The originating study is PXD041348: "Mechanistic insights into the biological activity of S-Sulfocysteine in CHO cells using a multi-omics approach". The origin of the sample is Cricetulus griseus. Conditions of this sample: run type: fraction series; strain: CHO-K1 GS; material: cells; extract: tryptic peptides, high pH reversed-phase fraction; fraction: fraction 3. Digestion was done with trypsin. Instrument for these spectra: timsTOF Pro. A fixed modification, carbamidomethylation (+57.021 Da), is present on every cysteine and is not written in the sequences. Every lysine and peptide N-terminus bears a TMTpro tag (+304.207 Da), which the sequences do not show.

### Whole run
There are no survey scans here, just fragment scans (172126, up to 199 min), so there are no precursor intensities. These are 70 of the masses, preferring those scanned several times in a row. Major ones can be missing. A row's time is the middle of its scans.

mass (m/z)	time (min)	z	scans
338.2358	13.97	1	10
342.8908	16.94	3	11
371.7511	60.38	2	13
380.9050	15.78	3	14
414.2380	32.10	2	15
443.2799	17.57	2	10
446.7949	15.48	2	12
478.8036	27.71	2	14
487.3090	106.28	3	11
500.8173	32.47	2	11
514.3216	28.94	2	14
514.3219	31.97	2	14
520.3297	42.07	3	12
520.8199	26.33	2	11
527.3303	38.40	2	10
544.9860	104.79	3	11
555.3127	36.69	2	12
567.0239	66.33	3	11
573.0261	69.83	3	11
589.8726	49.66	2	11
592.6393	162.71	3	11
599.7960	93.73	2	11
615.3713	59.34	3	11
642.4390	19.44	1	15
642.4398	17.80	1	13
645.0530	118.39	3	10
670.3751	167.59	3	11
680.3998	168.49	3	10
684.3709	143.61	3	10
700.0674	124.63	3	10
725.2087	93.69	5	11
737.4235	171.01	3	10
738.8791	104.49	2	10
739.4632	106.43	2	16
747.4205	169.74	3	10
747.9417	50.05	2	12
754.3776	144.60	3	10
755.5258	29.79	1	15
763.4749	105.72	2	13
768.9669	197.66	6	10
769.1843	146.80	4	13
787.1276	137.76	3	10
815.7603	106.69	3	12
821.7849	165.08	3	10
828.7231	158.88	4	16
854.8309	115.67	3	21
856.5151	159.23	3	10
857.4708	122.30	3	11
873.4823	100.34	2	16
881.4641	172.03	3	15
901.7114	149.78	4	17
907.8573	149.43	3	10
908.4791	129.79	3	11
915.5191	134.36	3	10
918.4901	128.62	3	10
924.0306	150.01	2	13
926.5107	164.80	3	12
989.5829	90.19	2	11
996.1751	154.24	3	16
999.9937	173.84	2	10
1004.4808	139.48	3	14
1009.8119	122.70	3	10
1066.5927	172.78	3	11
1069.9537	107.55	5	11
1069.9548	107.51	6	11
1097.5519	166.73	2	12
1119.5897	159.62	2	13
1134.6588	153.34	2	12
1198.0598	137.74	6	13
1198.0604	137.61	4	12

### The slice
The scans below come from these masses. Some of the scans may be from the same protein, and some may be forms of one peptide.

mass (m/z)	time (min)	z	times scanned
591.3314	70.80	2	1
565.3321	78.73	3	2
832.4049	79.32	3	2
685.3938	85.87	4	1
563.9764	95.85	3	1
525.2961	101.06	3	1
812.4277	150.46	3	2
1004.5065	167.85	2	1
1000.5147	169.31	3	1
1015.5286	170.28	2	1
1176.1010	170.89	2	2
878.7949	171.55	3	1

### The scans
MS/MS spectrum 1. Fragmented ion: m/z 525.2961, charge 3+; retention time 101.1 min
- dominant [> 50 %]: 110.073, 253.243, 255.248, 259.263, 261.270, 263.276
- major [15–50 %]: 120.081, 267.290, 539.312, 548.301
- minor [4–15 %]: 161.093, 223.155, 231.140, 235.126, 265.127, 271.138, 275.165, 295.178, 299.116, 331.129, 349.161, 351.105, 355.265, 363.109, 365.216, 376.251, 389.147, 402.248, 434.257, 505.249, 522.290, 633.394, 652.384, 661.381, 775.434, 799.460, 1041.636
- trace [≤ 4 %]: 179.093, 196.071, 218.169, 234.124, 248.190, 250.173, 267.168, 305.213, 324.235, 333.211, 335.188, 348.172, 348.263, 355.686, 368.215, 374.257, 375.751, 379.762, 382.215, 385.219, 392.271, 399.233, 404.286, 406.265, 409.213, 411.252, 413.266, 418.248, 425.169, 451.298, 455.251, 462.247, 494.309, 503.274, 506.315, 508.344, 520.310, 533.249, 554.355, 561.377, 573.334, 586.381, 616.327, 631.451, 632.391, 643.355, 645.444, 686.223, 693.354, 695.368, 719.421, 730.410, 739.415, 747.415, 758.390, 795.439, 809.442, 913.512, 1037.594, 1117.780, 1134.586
Candidate: ENLNFLHLNR
Assignment confidence: almost certain, 99%
Source protein: ATPase family AAA domain-containing protein 2 (LOC100756717, A0A9J7GL84)
Assigned peaks:
- 402.25: y3
- 539.31: y4
- 652.38: y5
- 799.46: y6
- 913.51: y7
- 434.26: b1
- 548.30: b2
- 661.38: b3
- 775.43: b4
- 643.36: b8(2+)
- 385.22: y3-17
- 758.39: b4-17
- 406.27: a1
- 520.31: a2
- 633.39: a3
- 110.07: H immonium
- 120.08: F immonium
- 305.21: tag ion

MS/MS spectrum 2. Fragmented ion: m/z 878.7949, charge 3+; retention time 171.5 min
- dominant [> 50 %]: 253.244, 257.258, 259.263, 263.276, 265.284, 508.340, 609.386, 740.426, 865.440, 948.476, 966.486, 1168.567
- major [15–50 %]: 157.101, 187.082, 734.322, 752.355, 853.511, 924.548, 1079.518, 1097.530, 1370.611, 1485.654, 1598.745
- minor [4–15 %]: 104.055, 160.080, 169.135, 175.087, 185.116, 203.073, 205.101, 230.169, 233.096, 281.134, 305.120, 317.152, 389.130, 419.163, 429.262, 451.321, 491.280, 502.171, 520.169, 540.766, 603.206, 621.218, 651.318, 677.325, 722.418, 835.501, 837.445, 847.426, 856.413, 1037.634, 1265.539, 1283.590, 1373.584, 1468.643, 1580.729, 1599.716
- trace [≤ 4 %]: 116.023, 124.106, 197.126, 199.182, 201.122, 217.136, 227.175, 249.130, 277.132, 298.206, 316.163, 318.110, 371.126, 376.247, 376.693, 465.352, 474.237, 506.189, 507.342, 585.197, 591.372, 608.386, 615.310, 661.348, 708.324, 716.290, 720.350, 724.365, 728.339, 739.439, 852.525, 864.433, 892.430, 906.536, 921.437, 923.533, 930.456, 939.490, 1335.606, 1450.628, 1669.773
Candidate: no reliable match
Part of the spectrum fits: ADCTITMADSDLLALMTGK [z=3] - y1 451.32, b2 491.28, y2 508.34, y3 609.39, y4 740.43, b4 752.36, y5 853.51, b5 865.44, y6 924.55, b6 966.49, y7 1037.63, b7 1097.53, b8 1168.57, b9 1283.59, b11 1485.65, b12 1598.75

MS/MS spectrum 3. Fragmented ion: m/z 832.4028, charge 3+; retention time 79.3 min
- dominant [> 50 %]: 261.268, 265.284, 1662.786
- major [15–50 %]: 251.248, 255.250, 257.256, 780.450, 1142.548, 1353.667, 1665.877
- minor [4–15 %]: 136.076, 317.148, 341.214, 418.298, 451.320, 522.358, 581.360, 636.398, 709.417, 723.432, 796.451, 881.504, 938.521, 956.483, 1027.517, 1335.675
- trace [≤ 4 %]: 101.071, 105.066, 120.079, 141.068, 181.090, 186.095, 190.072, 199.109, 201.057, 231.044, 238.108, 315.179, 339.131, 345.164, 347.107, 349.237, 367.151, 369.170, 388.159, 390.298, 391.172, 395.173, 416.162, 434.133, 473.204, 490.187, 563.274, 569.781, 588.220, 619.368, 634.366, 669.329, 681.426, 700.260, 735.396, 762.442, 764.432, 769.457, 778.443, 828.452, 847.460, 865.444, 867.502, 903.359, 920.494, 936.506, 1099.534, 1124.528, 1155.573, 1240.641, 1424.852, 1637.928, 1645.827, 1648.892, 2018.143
Candidate: LYQSCADPTGCGTGSNAK
Assignment confidence: highly likely, 90%
Source protein: Dipeptidyl peptidase 2 (Dpp7, G3IN86)
Assigned peaks:
- 451.32: y1
- 522.36: y2
- 636.40: y3
- 723.43: y4
- 780.45: y5
- 881.50: y6
- 938.52: y7
- 1155.57: y9
- 1353.67: y11
- 418.30: b1
- 581.36: b2
- 709.42: b3
- 796.45: b4
- 956.48: b5
- 1027.52: b6
- 1142.55: b7
- 619.37: y3-17
- 762.44: y5-18
- 569.78: y9-17(2+)
- 1335.68: y11-18
- 778.44: b4-18
- 1124.53: b7-18
- 390.30: a1
- 681.43: a3
- 416.16: internal PTGC
- 434.13: internal SCAD
- 101.07: Q immonium
- 136.08: Y immonium

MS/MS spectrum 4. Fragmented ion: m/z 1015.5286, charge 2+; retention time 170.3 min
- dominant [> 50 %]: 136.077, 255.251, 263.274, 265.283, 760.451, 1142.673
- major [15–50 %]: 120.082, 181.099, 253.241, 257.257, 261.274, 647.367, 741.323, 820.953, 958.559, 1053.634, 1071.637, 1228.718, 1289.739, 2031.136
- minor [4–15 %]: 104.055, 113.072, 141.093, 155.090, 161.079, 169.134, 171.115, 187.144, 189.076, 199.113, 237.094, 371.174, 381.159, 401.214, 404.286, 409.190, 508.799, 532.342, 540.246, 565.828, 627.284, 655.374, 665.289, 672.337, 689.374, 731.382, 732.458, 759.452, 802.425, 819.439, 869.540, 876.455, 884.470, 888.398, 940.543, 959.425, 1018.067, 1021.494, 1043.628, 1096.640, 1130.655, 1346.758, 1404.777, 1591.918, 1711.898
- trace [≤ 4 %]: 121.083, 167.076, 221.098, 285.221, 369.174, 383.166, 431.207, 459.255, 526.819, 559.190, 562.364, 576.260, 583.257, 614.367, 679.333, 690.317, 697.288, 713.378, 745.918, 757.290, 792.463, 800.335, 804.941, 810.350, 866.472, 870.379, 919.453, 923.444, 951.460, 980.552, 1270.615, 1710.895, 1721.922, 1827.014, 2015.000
Candidate: VQDIPTIAFGGSYGGML
Assignment confidence: almost certain, 99%
Source protein: Dipeptidyl peptidase 2 (Dpp7, G3IN86)
Assigned peaks:
- 540.25: y5
- 627.28: y6
- 741.32: y8
- 888.40: y9
- 959.43: y10
- 1270.62: y13
- 404.29: b1
- 532.34: b2
- 647.37: b3
- 760.45: b4
- 958.56: b6
- 1071.64: b7
- 1142.67: b8
- 1289.74: b9
- 1346.76: b10
- 1710.90: b14
- 870.38: y9-18
- 940.54: b6-18
- 1053.63: b7-18
- 732.46: a4
- 104.06: M immonium
- 120.08: F immonium
- 136.08: Y immonium
- 1711.90: b14 M+1

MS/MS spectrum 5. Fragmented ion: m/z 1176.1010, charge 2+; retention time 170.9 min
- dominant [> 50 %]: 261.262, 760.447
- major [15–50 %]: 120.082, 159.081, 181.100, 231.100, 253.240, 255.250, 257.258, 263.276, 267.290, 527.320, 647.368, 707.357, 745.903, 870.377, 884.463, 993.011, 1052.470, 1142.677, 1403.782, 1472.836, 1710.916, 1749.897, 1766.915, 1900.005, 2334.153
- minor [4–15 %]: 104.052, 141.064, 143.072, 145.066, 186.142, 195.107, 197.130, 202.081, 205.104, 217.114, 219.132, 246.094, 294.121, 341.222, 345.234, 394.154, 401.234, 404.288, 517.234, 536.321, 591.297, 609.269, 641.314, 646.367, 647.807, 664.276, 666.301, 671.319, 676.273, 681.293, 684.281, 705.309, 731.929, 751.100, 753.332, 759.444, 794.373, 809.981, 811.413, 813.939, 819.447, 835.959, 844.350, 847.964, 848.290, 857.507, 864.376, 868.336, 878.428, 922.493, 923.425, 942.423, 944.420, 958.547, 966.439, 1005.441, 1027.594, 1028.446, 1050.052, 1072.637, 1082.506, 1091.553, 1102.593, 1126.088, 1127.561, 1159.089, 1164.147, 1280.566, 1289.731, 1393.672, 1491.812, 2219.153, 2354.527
Against scan 4, the neutral mass is about 321.14 Da heavier. The peaks in common include scan 4's b1, b3, b4, b6, b8, b9 and b14. Moved by the same mass: scan 4's y10 to 1280.57 (y13 here).
Candidate: VQDIPTIAFGGSYGGMLSAY
Assignment confidence: almost certain, 99%
Source protein: Dipeptidyl peptidase 2 (Dpp7, G3IN86)
Assigned peaks:
- 1005.44: y10
- 1280.57: y13
- 1393.67: y14
- 404.29: b1
- 647.37: b3
- 760.45: b4
- 857.51: b5
- 958.55: b6
- 1142.68: b8
- 1289.73: b9
- 1403.78: b11
- 1710.92: b14
- 1472.84: b12-18
- 1749.90: b15-18
- 202.08: internal GGS
- 104.05: M immonium
- 120.08: F immonium

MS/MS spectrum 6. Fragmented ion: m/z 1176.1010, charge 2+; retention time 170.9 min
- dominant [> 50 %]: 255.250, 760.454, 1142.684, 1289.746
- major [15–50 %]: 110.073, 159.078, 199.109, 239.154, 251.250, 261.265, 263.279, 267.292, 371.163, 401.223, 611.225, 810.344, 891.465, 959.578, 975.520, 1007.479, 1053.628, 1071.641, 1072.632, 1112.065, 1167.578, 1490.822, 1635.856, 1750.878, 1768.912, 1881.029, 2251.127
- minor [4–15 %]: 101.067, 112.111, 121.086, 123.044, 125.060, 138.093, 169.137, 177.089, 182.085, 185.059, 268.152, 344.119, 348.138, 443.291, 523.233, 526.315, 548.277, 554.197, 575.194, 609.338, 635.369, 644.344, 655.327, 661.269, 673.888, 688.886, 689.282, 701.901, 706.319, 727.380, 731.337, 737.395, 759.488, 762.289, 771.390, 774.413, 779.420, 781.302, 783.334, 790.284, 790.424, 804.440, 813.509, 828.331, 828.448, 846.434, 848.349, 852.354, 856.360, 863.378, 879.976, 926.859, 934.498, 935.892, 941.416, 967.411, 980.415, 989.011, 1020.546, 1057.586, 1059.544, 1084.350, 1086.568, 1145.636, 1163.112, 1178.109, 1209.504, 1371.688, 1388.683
Same precursor as scan 5 and at about the same time. The peaks in common include scan 5's b4, b8 and b9.
Candidate: VQDIPTIAFGGSYGGMLSAY
Assignment confidence: more likely than not, 65%
Competing matches: other, less likely, 35%
Source protein: Dipeptidyl peptidase 2 (Dpp7, G3IN86), if the peptide is right
Assigned peaks:
- 760.45: b4
- 1071.64: b7
- 1142.68: b8
- 1289.75: b9
- 1490.82: b12
- 1053.63: b7-18

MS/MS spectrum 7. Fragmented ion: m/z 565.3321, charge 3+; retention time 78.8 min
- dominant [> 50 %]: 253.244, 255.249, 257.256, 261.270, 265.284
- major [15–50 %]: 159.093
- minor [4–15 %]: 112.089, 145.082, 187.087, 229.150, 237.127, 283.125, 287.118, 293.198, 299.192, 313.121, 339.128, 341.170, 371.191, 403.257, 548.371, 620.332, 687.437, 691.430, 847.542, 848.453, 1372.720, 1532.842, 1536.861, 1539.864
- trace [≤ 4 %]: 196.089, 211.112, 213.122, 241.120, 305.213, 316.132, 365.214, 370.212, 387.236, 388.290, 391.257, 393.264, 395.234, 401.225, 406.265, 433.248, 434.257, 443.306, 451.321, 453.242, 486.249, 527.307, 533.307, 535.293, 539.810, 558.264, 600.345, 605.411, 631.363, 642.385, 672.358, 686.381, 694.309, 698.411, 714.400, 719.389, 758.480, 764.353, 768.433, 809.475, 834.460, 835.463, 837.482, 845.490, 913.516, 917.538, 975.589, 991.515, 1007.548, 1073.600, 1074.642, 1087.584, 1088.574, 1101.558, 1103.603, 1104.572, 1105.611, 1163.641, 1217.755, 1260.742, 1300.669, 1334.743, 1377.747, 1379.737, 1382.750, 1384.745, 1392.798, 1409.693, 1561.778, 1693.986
Candidate: EWVEAARPK
Assignment confidence: highly likely, 90%
Source protein: Dipeptidyl peptidase 2 (Dpp7, G3IN86)
Assigned peaks:
- 451.32: y1
- 548.37: y2
- 975.59: y6
- 1074.64: y7
- 1260.74: y8
- 434.26: b1
- 620.33: b2
- 848.45: b4
- 687.44: y3-17
- 758.48: y4-17
- 406.27: a1
- 1693.99: precursor
- 159.09: W immonium
- 305.21: tag ion

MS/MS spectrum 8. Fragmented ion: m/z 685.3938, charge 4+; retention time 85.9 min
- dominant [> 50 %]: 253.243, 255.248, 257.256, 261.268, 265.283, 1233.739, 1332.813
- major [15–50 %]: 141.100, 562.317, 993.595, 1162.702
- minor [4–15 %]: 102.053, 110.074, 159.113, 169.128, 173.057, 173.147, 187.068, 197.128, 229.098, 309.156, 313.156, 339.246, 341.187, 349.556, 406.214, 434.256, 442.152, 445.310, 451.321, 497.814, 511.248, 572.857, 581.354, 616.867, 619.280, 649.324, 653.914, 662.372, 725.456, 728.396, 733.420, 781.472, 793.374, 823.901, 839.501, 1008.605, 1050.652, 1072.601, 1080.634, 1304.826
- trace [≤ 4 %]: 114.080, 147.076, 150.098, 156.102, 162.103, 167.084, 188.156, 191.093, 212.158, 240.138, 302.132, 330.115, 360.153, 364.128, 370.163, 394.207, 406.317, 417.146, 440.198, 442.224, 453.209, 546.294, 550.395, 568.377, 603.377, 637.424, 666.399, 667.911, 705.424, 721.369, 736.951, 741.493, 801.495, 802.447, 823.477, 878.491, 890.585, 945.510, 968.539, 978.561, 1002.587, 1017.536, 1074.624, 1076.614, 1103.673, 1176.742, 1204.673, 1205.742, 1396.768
Candidate: AADKPAAVPAAAEADGSSVK
Assignment confidence: highly likely, 90%
Source protein: ATPase family AAA domain-containing protein 2 (LOC100756717, A0A9J7GL84)
Assigned peaks:
- 451.32: y1
- 550.40: y2
- 637.42: y3
- 781.47: y5
- 562.32: b3
- 497.81: b4(2+)
- 1162.70: b6
- 1233.74: b7
- 1332.81: b8
- 878.49: y6-18
- 1074.62: b5-17
- 572.86: b6-18(2+)
- 1304.83: a8

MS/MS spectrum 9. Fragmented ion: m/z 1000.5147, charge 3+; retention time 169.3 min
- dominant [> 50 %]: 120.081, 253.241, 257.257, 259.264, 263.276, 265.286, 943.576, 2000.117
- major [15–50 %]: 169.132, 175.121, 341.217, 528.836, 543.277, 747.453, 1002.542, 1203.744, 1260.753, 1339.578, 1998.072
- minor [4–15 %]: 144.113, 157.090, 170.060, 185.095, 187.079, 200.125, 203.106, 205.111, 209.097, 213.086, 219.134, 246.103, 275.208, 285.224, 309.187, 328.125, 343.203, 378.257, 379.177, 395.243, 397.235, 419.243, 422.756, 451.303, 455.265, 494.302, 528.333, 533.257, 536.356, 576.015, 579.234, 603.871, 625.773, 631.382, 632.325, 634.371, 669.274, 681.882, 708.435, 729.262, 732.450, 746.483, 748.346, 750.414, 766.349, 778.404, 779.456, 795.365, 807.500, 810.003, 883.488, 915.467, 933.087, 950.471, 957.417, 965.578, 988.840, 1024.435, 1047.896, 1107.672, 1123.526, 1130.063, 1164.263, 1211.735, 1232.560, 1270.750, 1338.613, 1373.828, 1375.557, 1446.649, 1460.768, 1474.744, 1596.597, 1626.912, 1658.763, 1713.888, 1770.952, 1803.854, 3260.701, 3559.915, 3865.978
Candidate: TLDIPVLFGISTTSPEETCSQMIR
Assignment confidence: highly likely, 90%
Source protein: ATPase family AAA domain-containing protein 2 (LOC100756717, A0A9J7GL84)
Assigned peaks:
- 175.12: y1
- 419.24: y3
- 1024.44: y8
- 625.77: y10(2+)
- 634.37: b3
- 747.45: b4
- 943.58: b6
- 1203.74: b8
- 1260.75: b9
- 1373.83: b10
- 1232.56: y10-18
- 120.08: F immonium

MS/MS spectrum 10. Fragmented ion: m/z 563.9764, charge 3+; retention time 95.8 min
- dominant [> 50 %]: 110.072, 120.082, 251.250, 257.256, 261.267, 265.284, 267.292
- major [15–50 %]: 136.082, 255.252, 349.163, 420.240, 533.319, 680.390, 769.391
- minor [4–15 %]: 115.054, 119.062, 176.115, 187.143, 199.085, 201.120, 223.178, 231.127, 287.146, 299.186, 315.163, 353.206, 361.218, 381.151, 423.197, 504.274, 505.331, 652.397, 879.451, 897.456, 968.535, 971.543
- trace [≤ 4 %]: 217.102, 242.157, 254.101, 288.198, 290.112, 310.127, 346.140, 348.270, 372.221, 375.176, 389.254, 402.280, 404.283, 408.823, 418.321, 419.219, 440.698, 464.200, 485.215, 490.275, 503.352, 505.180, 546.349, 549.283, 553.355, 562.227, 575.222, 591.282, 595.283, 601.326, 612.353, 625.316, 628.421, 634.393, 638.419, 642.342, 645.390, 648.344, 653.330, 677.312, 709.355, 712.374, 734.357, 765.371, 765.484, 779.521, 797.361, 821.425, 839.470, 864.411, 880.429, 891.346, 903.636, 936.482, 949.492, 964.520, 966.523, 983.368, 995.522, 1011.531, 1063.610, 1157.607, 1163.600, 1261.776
Candidate: DLFLQGAHDTIR
Assignment confidence: almost certain, 99%
Source protein: Dipeptidyl peptidase 2 (Dpp7, G3IN86)
Assigned peaks:
- 288.20: y2
- 389.25: y3
- 504.27: y4
- 712.37: y6
- 769.39: y7
- 897.46: y8
- 1157.61: y10
- 420.24: b1
- 533.32: b2
- 680.39: b3
- 372.22: y3-17
- 879.45: y8-18
- 880.43: y8-17
- 642.34: b9-18(2+)
- 505.33: a2
- 652.40: a3
- 381.15: internal GAHD
- 110.07: H immonium
- 120.08: F immonium

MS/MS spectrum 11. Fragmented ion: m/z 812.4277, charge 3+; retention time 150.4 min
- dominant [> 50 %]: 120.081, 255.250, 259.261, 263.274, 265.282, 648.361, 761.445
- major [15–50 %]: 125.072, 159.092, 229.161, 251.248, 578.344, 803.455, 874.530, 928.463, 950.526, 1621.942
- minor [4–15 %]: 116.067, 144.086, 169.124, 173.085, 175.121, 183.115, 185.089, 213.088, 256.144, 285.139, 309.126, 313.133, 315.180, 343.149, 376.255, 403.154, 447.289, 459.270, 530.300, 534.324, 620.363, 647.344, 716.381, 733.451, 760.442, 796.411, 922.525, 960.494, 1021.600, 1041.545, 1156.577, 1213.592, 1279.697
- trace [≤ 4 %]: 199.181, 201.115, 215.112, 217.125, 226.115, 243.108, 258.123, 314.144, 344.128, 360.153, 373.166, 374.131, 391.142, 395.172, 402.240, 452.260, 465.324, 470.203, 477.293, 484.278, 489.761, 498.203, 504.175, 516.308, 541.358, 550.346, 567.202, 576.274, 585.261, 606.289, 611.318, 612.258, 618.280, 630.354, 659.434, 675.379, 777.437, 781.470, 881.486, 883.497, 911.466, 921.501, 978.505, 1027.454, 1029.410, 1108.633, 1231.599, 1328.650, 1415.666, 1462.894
Candidate: AASNIIFSNGDLDPWAGGGIR
Assignment confidence: almost certain, 99%
Source protein: Dipeptidyl peptidase 2 (Dpp7, G3IN86)
Assigned peaks:
- 175.12: y1
- 402.24: y4
- 459.27: y5
- 530.30: y6
- 716.38: y7
- 928.46: y9
- 1041.55: y10
- 1156.58: y11
- 1213.59: y12
- 376.26: b1
- 447.29: b2
- 534.32: b3
- 648.36: b4
- 761.45: b5
- 874.53: b6
- 1021.60: b7
- 1108.63: b8
- 1279.70: b10
- 796.41: y8-17
- 516.31: b3-18
- 630.35: b4-18
- 733.45: a5
- 213.09: internal DP
- 243.11: internal AGGG
- 258.12: internal WA
- 374.13: internal SNGD
- 470.20: internal DPWA
- 120.08: F immonium
- 159.09: W immonium

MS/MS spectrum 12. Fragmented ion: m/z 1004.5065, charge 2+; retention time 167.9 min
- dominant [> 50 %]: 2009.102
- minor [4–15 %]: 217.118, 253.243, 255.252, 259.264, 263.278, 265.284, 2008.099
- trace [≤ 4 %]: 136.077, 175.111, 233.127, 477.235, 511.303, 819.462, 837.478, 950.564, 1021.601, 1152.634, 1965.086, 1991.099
Candidate: NAFTVLAMTDYPYPT
Assignment confidence: highly likely, 90%
Source protein: Dipeptidyl peptidase 2 (Dpp7, G3IN86)
Assigned peaks:
- 217.12: y2
- 477.24: y4
- 837.48: b5
- 950.56: b6
- 1021.60: b7
- 1152.63: b8
- 819.46: b5-18
- 136.08: Y immonium

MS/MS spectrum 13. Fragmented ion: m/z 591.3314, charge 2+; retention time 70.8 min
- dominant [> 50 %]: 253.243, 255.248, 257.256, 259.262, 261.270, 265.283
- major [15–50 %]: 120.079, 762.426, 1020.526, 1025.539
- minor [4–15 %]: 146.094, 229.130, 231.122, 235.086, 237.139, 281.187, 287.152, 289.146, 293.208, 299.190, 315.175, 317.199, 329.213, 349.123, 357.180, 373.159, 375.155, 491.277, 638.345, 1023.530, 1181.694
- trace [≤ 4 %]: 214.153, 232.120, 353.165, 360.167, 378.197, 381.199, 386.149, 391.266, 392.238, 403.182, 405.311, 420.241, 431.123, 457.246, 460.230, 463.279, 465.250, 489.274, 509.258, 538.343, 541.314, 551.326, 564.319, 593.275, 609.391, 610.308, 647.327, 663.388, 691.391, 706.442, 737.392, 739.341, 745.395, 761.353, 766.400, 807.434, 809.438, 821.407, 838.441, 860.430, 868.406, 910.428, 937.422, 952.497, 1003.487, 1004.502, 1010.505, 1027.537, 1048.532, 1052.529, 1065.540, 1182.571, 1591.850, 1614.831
Candidate: DAFQQIR
Assignment confidence: highly likely, 90%
Source protein: Dipeptidyl peptidase 2 (Dpp7, G3IN86)
Assigned peaks:
- 691.39: y5
- 762.43: y6
- 420.24: b1
- 491.28: b2
- 638.35: b3
- 766.40: b4
- 745.40: y6-17
- 463.28: a2
- 120.08: F immonium

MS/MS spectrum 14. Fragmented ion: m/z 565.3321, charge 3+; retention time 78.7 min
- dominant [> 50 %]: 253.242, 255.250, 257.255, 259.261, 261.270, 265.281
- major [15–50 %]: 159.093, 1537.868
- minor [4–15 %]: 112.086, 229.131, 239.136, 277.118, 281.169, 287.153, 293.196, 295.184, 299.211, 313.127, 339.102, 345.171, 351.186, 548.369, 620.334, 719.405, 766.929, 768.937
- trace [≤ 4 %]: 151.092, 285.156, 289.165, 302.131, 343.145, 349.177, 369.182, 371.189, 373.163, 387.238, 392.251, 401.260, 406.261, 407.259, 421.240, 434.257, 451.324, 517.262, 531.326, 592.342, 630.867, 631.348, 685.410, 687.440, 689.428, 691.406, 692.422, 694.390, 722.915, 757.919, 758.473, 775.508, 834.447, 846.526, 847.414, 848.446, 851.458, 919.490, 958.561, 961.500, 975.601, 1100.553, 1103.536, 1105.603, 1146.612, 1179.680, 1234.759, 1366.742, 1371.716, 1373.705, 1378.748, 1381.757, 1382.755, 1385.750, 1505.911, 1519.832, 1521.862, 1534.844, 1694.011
The same precursor as scan 7 and at about the same time. The peaks in common include that scan's b1, b2, b4, y1, y2 and y6.
Candidate: EWVEAARPK
Assignment confidence: highly likely, 90%
Source protein: Dipeptidyl peptidase 2 (Dpp7, G3IN86)
Assigned peaks:
- 451.32: y1
- 548.37: y2
- 775.51: y4
- 975.60: y6
- 630.87: y8(2+)
- 434.26: b1
- 620.33: b2
- 719.41: b3
- 848.45: b4
- 919.49: b5
- 1146.61: b7
- 687.44: y3-17
- 758.47: y4-17
- 958.56: y6-17
- 406.26: a1
- 592.34: a2
- 691.41: a3
- 112.09: R-17 immonium
- 159.09: W immonium

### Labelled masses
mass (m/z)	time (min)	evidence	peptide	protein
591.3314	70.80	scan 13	DAFQQIR	Dpp7
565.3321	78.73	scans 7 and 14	EWVEAARPK	Dpp7
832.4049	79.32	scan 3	LYQSCADPTGCGTGSNAK	Dpp7
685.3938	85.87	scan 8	AADKPAAVPAAAEADGSSVK	ATPase family AAA domain-containing protein 2 (A0A9J7GL84)
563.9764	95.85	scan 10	DLFLQGAHDTIR	Dpp7
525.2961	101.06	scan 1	ENLNFLHLNR	ATPase family AAA domain-containing protein 2 (A0A9J7GL84)
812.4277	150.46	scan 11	AASNIIFSNGDLDPWAGGGIR	Dpp7
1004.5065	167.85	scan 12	NAFTVLAMTDYPYPT	Dpp7
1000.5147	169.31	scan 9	TLDIPVLFGISTTSPEETCSQMIR	ATPase family AAA domain-containing protein 2 (A0A9J7GL84)
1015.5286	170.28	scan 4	VQDIPTIAFGGSYGGML	Dpp7
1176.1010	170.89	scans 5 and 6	VQDIPTIAFGGSYGGMLSAY	Dpp7
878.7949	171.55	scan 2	unknown	-

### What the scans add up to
- Scans 1, 8 and 9: 3 peptides of ATPase family AAA domain-containing protein 2 (LOC100756717, A0A9J7GL84). These scans cover residues 45-64, 760-769 and 811-834 of its 1379 residues.
- Scans 3, 4, 5, 7, 10, 11, 12, 13 and 14: 8 peptides of Dipeptidyl peptidase 2 (Dpp7, G3IN86). These scans cover residues 161-180, 232-250, 274-288, 338-355, 416-436 and 481-489 of its 506 residues. Scan 6 may belong here too.